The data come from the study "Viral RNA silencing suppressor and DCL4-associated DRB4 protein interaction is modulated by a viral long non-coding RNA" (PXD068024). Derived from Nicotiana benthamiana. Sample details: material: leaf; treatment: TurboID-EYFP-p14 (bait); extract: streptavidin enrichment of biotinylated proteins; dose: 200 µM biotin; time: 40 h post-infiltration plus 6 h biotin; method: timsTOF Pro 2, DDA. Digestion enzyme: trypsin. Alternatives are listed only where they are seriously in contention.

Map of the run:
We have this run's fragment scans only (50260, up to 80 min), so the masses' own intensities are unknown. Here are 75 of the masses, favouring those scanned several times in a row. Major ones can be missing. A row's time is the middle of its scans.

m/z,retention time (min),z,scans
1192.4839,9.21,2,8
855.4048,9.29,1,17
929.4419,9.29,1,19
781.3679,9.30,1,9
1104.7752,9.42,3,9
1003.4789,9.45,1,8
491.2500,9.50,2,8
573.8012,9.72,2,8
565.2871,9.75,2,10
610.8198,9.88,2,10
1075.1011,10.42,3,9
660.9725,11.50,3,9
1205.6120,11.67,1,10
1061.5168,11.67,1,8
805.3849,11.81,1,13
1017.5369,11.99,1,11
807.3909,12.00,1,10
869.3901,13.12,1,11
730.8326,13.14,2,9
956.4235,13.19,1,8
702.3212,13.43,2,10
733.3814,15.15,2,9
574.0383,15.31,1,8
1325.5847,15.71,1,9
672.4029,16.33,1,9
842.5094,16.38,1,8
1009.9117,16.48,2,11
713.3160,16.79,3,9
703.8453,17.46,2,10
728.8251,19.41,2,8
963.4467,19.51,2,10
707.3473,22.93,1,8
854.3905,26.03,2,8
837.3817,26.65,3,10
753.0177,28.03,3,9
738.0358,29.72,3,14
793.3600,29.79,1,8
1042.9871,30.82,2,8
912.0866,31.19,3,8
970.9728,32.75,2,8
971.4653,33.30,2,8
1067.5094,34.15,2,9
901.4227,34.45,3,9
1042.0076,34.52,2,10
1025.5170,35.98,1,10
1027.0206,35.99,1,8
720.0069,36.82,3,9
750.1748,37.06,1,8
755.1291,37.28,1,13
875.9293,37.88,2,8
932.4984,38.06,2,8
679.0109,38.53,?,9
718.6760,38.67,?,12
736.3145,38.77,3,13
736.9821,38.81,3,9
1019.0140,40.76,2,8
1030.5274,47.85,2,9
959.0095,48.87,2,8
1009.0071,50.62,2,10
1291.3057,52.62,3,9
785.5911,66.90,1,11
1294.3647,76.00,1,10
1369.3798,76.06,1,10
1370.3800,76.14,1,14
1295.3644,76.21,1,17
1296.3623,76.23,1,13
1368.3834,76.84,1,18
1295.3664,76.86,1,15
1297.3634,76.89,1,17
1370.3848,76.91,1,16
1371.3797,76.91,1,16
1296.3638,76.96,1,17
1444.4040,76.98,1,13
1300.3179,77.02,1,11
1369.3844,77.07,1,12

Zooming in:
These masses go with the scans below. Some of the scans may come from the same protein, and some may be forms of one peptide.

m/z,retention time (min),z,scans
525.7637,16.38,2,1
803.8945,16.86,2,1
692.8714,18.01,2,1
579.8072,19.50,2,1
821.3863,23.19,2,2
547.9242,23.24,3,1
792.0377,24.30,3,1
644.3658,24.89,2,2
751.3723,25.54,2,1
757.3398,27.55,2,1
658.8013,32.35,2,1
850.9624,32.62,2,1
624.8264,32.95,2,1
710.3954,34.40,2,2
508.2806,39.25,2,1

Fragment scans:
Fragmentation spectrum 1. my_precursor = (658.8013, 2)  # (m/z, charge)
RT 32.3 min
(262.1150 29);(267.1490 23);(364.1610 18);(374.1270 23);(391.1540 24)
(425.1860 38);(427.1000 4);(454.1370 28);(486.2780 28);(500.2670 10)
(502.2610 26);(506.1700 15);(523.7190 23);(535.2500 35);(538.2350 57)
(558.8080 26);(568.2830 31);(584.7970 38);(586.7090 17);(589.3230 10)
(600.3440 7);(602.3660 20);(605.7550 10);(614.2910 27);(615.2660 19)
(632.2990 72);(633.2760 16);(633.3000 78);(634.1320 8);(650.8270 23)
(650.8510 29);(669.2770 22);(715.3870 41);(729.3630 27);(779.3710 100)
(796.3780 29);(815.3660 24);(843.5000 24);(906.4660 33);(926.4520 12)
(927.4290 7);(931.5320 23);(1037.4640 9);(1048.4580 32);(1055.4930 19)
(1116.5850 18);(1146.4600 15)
First choice: NFEFFPGTSDR, probability 99%
From: RNA-binding protein Nova-1-like isoform X1 (LOC104213234, A0A1U7VF99, Nicotiana sylvestris)
What each peak is: b(2) 262.1150 | b(3) 391.1540 | y(5) 535.2500 | b(4) 538.2350 | y(6)-H2O 614.2910 | y(6)-NH3 615.2660 | y(6) 632.2990 | y(7) 779.3710 | y(8) 926.4520 | y(9)-H2O 1037.4640 | y(9) 1055.4930

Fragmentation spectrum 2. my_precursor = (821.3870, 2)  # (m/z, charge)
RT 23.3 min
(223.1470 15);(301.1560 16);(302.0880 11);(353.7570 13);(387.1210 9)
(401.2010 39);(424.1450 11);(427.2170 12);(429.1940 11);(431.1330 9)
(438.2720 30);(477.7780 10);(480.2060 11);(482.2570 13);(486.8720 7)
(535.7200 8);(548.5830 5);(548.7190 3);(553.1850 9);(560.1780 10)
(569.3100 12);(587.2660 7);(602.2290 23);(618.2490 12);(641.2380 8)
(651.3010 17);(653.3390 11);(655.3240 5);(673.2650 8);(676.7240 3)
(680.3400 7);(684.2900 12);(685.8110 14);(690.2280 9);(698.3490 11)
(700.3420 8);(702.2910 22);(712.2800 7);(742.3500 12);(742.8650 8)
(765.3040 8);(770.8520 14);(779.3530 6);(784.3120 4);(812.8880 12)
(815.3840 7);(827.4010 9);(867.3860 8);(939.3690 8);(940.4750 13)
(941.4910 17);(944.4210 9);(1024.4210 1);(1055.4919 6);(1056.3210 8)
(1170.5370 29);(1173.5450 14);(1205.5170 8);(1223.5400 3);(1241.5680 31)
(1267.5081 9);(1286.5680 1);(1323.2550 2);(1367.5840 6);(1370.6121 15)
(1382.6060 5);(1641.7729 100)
First choice: TGLEADDLEEMYKK, probability 99%
From: 60S ribosomal protein L5-like (LOC107765428, A0A1S3XI79, Nicotiana tabacum)
What each peak is: b(4) 401.2010 | internal LEAD 429.1940 | y(3) 438.2720 | y(4) 569.3100 | b(6) 587.2660 | y(5)-H2O 680.3400 | b(7)-H2O 684.2900 | y(11)^2 685.8110 | y(5) 698.3490 | b(7) 702.2910 | y(12)^2 742.3500 | y(13)^2 770.8520 | prec-NH3^2 812.8880 | b(8) 815.3840 | y(6) 827.4010 | y(7) 940.4750 | b(9) 944.4210 | y(8) 1055.4919 | y(9) 1170.5370 | y(10)-H2O 1223.5400 | y(10) 1241.5680 | b(12) 1367.5840 | y(11) 1370.6121 | prec 1641.7729

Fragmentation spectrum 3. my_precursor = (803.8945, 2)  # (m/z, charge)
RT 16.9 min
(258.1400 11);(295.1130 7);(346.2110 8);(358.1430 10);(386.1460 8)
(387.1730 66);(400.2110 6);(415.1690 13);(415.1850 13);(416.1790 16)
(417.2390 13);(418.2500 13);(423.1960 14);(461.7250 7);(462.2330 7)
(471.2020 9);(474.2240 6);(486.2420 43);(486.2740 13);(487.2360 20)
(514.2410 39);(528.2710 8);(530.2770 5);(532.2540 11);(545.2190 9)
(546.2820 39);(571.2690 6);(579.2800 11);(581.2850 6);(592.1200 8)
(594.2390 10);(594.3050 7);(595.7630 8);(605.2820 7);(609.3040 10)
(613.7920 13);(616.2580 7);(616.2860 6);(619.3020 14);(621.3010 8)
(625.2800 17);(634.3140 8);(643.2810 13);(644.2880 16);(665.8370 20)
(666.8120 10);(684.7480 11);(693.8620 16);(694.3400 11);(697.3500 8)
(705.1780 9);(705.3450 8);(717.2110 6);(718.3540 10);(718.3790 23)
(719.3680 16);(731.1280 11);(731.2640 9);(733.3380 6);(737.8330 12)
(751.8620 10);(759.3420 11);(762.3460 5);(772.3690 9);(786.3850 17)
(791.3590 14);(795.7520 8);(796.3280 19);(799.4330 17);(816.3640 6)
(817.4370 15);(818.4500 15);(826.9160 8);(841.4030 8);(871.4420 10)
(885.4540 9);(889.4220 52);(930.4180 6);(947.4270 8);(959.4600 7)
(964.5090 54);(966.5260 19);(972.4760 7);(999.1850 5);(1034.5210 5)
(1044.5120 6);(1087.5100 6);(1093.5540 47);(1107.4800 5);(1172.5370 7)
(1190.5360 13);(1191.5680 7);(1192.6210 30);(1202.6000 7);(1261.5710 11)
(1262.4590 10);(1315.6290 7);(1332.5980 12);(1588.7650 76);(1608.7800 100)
First choice: none found

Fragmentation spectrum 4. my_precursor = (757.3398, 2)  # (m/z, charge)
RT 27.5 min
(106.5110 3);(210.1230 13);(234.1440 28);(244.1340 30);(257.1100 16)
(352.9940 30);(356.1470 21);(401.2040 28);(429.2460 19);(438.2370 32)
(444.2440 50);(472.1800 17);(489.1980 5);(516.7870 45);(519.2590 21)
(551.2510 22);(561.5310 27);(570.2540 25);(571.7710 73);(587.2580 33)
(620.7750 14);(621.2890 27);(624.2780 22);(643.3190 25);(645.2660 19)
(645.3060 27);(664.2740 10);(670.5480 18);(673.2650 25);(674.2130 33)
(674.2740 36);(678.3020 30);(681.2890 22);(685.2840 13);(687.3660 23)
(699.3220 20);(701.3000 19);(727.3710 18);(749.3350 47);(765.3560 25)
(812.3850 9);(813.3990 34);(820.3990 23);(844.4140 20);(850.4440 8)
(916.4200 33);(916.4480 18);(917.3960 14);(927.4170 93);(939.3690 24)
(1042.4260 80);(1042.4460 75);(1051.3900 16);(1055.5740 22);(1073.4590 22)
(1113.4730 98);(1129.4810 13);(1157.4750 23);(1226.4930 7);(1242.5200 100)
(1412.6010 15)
Compared with scan 2, the neutral mass is about 128.09 Da lighter. The peaks in common include scan 2's b(4) and b(6). Moved by the same mass: scan 2's y(5) to 570.2540 (y(4) here), y(7) to 812.3850 (y(6) here), y(8) to 927.4170 (y(7) here), y(9) to 1042.4460 (y(8) here), y(10) to 1113.4730 (y(9) here).
First choice: TGLEADDLEEMYK, probability 99%
From: 60S ribosomal protein L5-like (LOC107765428, A0A1S3XI79, Nicotiana tabacum)
What each peak is: b(4) 401.2040 | y(4) 570.2540 | b(6) 587.2580 | y(11)^2 678.3020 | y(5)-H2O 681.2890 | y(6) 812.3850 | y(7) 927.4170 | y(8) 1042.4460 | b(10) 1073.4590 | y(9) 1113.4730 | y(10) 1242.5200 | y(12) 1412.6010

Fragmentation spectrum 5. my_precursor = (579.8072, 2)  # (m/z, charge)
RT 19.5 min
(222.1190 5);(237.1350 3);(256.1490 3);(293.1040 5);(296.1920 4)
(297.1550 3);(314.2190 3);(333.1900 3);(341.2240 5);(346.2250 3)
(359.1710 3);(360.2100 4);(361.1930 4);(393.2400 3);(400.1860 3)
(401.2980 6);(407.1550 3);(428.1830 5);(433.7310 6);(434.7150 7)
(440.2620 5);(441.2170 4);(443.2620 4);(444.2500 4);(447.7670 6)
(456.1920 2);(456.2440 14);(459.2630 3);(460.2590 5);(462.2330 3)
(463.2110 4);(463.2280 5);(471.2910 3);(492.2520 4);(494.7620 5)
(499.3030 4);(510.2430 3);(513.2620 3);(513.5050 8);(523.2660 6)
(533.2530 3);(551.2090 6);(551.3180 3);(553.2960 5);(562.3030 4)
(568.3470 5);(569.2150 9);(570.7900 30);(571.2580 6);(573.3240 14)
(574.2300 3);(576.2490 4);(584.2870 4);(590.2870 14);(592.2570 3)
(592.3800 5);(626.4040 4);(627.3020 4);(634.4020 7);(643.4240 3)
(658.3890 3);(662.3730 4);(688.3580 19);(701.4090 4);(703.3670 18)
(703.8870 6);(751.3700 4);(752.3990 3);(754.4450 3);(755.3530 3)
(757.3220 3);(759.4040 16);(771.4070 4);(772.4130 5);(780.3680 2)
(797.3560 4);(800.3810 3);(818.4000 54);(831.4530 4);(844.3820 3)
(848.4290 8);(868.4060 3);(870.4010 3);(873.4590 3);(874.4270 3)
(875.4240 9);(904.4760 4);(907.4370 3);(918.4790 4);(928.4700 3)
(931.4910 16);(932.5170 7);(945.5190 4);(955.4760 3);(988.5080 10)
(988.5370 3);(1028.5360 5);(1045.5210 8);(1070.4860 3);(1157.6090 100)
First choice: LGGIDLQEASR, probability 99%
From: Uncharacterized protein LOC104219993 (LOC104219993, A0A1U7W367, Nicotiana sylvestris)
What each peak is: y(3) 333.1900 | b(4) 341.2240 | b(5) 456.2440 | y(4) 462.2330 | y(9)^2 494.7620 | y(10)^2 523.2660 | b(6)-H2O 551.3180 | y(5) 590.2870 | y(6) 703.3670 | y(7)-H2O 800.3810 | y(7) 818.4000 | y(8) 931.4910 | y(9) 988.5080 | y(10) 1045.5210

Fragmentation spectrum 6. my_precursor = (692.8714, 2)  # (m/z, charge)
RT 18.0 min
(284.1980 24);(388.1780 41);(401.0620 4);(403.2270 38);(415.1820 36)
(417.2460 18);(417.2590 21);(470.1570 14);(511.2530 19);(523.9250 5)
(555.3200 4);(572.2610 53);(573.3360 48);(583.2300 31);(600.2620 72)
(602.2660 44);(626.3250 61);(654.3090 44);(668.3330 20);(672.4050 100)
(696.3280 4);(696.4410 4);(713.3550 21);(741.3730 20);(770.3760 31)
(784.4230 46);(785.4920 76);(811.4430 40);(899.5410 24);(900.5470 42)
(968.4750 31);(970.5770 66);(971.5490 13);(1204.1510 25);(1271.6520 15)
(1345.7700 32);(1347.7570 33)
First choice: IN(+0.98)GEANIVAVNAAK, probability 98%
From: Uncharacterized protein At1g32220, chloroplastic isoform X1 (LOC104217642, A0A1U7VIT2, Nicotiana sylvestris)
What each peak is: internal IVA 284.1980 | y(4) 403.2270 | b(4) 415.1820 | y(6) 573.3360 | b(6)-NH3 583.2300 | b(6) 600.2620 | y(7) 672.4050 | b(7)-NH3 696.3280 | b(7) 713.3550 | y(8) 785.4920 | y(9) 899.5410 | y(10) 970.5770 | y(13) 1271.6520

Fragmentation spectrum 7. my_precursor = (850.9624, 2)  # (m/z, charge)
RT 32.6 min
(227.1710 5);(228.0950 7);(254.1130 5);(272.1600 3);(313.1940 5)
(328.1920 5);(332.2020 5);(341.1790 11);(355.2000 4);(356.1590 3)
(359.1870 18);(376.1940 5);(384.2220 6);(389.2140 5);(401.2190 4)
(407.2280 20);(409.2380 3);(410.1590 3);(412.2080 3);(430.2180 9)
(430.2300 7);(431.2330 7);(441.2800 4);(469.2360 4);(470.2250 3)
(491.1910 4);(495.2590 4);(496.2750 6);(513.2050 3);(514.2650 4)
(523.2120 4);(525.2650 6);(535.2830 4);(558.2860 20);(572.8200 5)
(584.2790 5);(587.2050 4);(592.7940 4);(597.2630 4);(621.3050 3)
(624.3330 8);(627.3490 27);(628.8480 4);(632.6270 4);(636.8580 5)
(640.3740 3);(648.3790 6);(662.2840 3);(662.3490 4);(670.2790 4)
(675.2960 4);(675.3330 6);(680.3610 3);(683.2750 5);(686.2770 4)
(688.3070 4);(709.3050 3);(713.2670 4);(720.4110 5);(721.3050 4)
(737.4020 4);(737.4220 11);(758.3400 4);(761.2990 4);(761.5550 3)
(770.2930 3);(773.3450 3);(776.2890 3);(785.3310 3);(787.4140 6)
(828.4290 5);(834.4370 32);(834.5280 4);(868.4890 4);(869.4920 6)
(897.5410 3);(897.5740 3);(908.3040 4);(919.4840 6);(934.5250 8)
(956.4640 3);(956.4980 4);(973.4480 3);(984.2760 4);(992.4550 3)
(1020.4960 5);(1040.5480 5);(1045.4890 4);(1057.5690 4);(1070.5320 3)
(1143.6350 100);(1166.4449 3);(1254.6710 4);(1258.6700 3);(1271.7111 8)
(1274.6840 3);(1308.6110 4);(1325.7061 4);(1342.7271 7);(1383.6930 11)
First choice: SSALAQPLVDAQIPYK, probability 90%
From: Uncharacterized protein LOC104224003 isoform X1 (LOC104224003, A0A1U7W5G4, Nicotiana sylvestris)
What each peak is: b(3)-H2O 228.0950 | internal SAL 272.1600 | b(4)-H2O 341.1790 | b(4) 359.1870 | internal ALAQ 384.2220 | y(3) 407.2280 | b(5) 430.2300 | internal PLVDA 496.2750 | b(6) 558.2860 | internal PLVDAQ 624.3330 | y(11)-H2O^2 627.3490 | y(5) 648.3790 | y(7) 834.4370 | y(10) 1143.6350 | y(11)-NH3 1254.6710 | y(11) 1271.7111 | y(12)-NH3 1325.7061 | y(12) 1342.7271

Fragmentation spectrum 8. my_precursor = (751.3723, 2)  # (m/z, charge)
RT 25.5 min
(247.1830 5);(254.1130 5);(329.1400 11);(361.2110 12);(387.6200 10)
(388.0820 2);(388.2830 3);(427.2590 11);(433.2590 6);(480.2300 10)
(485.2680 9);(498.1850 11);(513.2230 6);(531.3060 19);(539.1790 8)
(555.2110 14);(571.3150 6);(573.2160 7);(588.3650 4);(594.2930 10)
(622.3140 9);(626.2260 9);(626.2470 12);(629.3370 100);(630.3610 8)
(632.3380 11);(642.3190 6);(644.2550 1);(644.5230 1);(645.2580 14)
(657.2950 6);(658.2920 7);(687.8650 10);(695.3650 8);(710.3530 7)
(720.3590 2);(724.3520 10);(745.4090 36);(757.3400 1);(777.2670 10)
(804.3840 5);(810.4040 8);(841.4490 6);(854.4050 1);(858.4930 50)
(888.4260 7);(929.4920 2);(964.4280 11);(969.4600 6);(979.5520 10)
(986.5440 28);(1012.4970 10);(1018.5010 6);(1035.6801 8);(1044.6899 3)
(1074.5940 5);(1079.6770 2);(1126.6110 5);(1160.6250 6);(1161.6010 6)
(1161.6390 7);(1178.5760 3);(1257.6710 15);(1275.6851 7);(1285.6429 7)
First choice: EDPSSGAIDVVADVK, probability 99%
From: Uncharacterized protein At1g32220, chloroplastic isoform X1 (LOC104217642, A0A1U7VIT2, Nicotiana sylvestris)
What each peak is: y(3) 361.2110 | internal IDVV 427.2590 | y(10)-NH3^2 485.2680 | b(5)-H2O 498.1850 | y(5) 531.3060 | b(6)-H2O 555.2110 | b(6) 573.2160 | b(7)-H2O 626.2470 | y(13)^2 629.3370 | b(7) 644.2550 | y(7) 745.4090 | b(8) 757.3400 | y(8) 858.4930 | y(10) 986.5440 | y(12) 1160.6250 | y(13) 1257.6710

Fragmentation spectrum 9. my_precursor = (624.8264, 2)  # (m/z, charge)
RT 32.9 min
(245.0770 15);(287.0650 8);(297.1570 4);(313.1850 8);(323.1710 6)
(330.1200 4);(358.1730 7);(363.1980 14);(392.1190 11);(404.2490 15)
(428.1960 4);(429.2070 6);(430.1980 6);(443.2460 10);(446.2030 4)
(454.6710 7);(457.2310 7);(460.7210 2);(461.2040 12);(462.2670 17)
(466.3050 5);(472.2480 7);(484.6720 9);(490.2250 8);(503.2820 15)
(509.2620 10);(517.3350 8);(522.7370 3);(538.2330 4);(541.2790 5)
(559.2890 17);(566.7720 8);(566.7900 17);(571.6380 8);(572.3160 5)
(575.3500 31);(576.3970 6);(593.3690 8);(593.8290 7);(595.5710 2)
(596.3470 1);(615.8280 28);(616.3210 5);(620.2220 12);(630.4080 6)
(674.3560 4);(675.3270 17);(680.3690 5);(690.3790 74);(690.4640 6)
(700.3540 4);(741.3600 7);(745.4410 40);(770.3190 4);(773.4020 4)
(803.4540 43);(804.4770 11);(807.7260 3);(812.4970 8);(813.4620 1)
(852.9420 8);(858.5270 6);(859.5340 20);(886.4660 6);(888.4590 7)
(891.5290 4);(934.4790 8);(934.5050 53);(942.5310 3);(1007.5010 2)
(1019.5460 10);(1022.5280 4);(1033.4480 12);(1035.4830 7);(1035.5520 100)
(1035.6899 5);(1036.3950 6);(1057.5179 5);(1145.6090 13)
First choice: NVTMLDIVSTR, probability 90%
From: aspartate kinase (LOC104230361, A0A1U7X4Q0, Nicotiana sylvestris)
What each peak is: b(3)-H2O 297.1570 | y(3) 363.1980 | b(4)-H2O 428.1960 | b(4) 446.2030 | internal TMLD 461.2040 | y(4) 462.2670 | b(5)-H2O 541.2790 | b(5) 559.2890 | y(5) 575.3500 | prec-H2O^2 615.8280 | prec-NH3^2 616.3210 | y(6) 690.3790 | y(7) 803.4540 | b(8) 886.4660 | y(8) 934.5050 | y(9) 1035.5520 | b(10)-NH3 1057.5179

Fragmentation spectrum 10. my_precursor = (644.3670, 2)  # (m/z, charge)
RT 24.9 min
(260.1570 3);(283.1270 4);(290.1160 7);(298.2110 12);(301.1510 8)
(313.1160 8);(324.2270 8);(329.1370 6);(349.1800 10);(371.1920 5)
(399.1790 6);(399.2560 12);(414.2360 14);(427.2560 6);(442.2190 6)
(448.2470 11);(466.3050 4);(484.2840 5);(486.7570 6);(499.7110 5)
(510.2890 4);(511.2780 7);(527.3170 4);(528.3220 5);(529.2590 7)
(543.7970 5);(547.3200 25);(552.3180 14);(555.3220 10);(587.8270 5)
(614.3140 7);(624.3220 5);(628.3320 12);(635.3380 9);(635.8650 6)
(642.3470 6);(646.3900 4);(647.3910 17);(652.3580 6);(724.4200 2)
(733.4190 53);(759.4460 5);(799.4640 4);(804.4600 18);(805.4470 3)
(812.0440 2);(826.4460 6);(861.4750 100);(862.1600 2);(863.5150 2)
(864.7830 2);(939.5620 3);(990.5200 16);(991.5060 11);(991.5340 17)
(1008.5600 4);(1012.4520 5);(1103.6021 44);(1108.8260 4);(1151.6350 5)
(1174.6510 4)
First choice: LALEGASVVVSSR, probability 75%
What each peak is: b(3) 298.2110 | y(3) 349.1800 | internal ALEG 371.1920 | b(4) 427.2560 | y(4) 448.2470 | b(5) 484.2840 | y(10)-H2O^2 486.7570 | a(6) 527.3170 | y(11)-NH3^2 543.7970 | y(5) 547.3200 | b(6) 555.3220 | y(12)^2 587.8270 | prec-NH3^2 635.8650 | b(7) 642.3470 | y(6) 646.3900 | y(7) 733.4190 | y(8) 804.4600 | y(9) 861.4750 | b(10) 939.5620 | y(10) 990.5200 | b(11)-H2O 1008.5600 | y(11) 1103.6021 | y(12) 1174.6510

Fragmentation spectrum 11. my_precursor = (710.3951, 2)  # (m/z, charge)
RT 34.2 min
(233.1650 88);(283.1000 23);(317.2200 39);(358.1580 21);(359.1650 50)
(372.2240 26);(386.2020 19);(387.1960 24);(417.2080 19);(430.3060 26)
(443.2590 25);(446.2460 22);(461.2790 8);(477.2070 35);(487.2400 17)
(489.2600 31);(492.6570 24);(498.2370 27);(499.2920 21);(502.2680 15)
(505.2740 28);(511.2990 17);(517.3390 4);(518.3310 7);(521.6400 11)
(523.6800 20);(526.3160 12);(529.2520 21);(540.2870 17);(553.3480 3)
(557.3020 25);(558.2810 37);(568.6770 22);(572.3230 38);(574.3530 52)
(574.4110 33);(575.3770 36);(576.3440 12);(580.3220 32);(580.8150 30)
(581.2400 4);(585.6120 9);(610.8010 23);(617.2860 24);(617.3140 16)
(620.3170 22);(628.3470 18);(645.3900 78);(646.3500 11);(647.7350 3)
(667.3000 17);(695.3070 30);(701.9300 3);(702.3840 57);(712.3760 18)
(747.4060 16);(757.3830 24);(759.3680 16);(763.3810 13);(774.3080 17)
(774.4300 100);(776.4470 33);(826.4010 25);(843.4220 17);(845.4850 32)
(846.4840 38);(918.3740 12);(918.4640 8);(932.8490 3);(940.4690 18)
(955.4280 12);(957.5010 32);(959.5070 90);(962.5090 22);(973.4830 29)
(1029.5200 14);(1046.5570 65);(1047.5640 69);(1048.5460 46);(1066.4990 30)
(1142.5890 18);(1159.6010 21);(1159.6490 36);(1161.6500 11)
First choice: FLLSNAEAGSIIGK, probability 99%
From: RNA-binding protein Nova-1-like isoform X1 (LOC104213234, A0A1U7VF99, Nicotiana sylvestris)
What each peak is: a(2) 233.1650 | y(3) 317.2200 | y(4) 430.3060 | b(4)-H2O 443.2590 | b(4) 461.2790 | y(5) 517.3390 | b(5)-H2O 557.3020 | y(6) 574.3530 | y(12)^2 580.3220 | b(6)-H2O 628.3470 | y(7) 645.3900 | b(6) 646.3500 | b(7)-H2O 757.3830 | y(8) 774.4300 | y(9) 845.4850 | y(10) 959.5070 | b(10)-NH3 973.4830 | y(11)-NH3 1029.5200 | y(11) 1046.5570 | y(11)+i 1047.5640 | y(12)-NH3 1142.5890 | y(12) 1159.6490

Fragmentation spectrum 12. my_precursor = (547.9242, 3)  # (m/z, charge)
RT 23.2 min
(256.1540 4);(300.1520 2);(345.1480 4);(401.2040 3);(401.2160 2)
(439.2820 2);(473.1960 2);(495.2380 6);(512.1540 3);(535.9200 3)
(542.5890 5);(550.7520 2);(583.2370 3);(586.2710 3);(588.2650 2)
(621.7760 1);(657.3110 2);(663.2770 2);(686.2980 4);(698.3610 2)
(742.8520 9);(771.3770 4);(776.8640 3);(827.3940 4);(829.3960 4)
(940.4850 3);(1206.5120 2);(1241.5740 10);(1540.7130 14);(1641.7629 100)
Same neutral mass as scan 2, in a different charge state and at about the same time. The peaks in common include scan 2's b(4), y(5), y(6), y(7) and y(10).
First choice: TGLEADDLEEMYKK, probability 90%
From: 60S ribosomal protein L5-like (LOC107765428, A0A1S3XI79, Nicotiana tabacum)
What each peak is: b(4) 401.2040 | y(12)^3 495.2380 | y(5) 698.3610 | y(6) 827.3940 | y(7) 940.4850 | y(10) 1241.5740 | y(13) 1540.7130 | prec 1641.7629

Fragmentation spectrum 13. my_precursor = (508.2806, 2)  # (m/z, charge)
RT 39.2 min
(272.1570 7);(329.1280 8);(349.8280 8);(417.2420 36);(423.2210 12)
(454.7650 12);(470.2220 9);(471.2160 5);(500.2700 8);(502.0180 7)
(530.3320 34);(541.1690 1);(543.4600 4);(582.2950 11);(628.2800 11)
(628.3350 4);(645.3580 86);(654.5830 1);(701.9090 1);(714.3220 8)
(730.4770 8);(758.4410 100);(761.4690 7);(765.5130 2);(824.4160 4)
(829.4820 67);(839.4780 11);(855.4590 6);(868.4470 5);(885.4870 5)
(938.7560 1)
First choice: WALDILER, probability 99%
From: Glyoxysomal fatty acid beta-oxidation multifunctional protein MFP-a (LOC104220198, A0A1U7VWJ8, Nicotiana sylvestris)
What each peak is: y(3) 417.2420 | y(4) 530.3320 | y(5)-NH3 628.3350 | y(5) 645.3580 | y(6) 758.4410 | y(7) 829.4820

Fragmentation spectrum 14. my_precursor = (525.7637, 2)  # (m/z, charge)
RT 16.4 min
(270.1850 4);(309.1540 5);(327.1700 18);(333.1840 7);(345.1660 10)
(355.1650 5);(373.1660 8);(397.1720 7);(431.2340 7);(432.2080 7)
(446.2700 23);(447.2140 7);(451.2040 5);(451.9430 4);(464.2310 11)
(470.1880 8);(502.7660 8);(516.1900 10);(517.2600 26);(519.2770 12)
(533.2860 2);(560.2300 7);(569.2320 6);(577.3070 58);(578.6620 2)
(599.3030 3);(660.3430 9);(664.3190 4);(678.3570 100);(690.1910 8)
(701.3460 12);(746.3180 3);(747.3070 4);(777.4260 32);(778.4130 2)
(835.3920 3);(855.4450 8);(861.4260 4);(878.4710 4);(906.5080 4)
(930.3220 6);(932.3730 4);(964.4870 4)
First choice: DGTVTMITGR, probability 99%
From: UPF0587 protein C1orf123 homolog (LOC104234902, A0A1U7X414, Nicotiana sylvestris)
What each peak is: y(3) 333.1840 | b(4)-H2O 355.1650 | b(4) 373.1660 | y(8)-NH3^2 431.2340 | y(4) 446.2700 | y(5) 577.3070 | y(6)-H2O 660.3430 | y(6) 678.3570 | y(7) 777.4260 | y(8) 878.4710

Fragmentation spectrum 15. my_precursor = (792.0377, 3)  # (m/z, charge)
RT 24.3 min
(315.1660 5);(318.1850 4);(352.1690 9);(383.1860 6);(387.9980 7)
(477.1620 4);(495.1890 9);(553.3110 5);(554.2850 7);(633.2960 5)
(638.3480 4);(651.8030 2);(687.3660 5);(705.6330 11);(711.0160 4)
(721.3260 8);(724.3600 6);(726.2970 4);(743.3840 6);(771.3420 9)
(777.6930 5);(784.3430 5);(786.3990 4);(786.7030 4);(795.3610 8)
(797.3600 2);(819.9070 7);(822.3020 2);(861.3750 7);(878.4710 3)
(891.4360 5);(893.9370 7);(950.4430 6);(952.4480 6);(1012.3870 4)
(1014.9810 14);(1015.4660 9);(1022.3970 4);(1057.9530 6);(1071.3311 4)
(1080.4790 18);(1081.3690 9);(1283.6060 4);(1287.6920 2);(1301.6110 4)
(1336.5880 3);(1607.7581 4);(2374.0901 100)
First choice: TLMEDEPEKYQSHFSEYIK, probability 90%
From: 60S ribosomal protein L5-like (LOC107765428, A0A1S3XI79, Nicotiana tabacum)
What each peak is: a(3) 318.1850 | y(6) 786.3990 | y(15)^2 950.4430 | b(17)^2 1057.9530 | y(17)^2 1080.4790 | y(10)-H2O 1283.6060 | y(10) 1301.6110 | prec 2374.0901

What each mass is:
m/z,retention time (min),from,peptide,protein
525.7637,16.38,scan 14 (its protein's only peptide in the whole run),DGTVTMITGR,UPF0587 protein C1orf123 homolog (A0A1U7X414) (rests on one peptide)
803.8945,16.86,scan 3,unknown,-
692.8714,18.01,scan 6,IN(+0.98)GEANIVAVNAAK,"Uncharacterized protein At1g32220, chloroplastic isoform X1 (A0A1U7VIT2)"
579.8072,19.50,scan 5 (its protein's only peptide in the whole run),LGGIDLQEASR,Uncharacterized protein LOC104219993 (A0A1U7W367) (rests on one peptide)
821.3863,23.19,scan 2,TGLEADDLEEMYKK,60S ribosomal protein L5-like (A0A1S3XI79)
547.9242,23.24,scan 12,TGLEADDLEEMYKK,60S ribosomal protein L5-like (A0A1S3XI79)
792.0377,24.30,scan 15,TLMEDEPEKYQSHFSEYIK,60S ribosomal protein L5-like (A0A1S3XI79)
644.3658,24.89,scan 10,LALEGASVVVSSR (uncertain),-
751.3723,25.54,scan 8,EDPSSGAIDVVADVK,"Uncharacterized protein At1g32220, chloroplastic isoform X1 (A0A1U7VIT2)"
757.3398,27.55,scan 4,TGLEADDLEEMYK,60S ribosomal protein L5-like (A0A1S3XI79)
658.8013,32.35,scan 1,NFEFFPGTSDR,RNA-binding protein Nova-1-like isoform X1 (A0A1U7VF99)
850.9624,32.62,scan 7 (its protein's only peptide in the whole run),SSALAQPLVDAQIPYK,Uncharacterized protein LOC104224003 isoform X1 (A0A1U7W5G4) (rests on one peptide)
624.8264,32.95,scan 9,NVTMLDIVSTR,aspartate kinase (A0A1U7X4Q0)
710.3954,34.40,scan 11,FLLSNAEAGSIIGK,RNA-binding protein Nova-1-like isoform X1 (A0A1U7VF99)
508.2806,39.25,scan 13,WALDILER,Glyoxysomal fatty acid beta-oxidation multifunctional protein MFP-a (A0A1U7VWJ8)

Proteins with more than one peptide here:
- Scans 1 and 11: 2 peptides of RNA-binding protein Nova-1-like isoform X1 (LOC104213234, A0A1U7VF99, Nicotiana sylvestris). These scans cover residues 47-60 and 81-91 of its 341 residues.
- Scans 2, 4, 12 and 15: 3 peptides of 60S ribosomal protein L5-like (LOC107765428, A0A1S3XI79, Nicotiana tabacum). These scans cover residues 209-241 of its 301 residues.
- Scans 6 and 8: 2 peptides of Uncharacterized protein At1g32220, chloroplastic isoform X1 (LOC104217642, A0A1U7VIT2, Nicotiana sylvestris). These scans cover residues 60-74 and 159-172 of its 309 residues.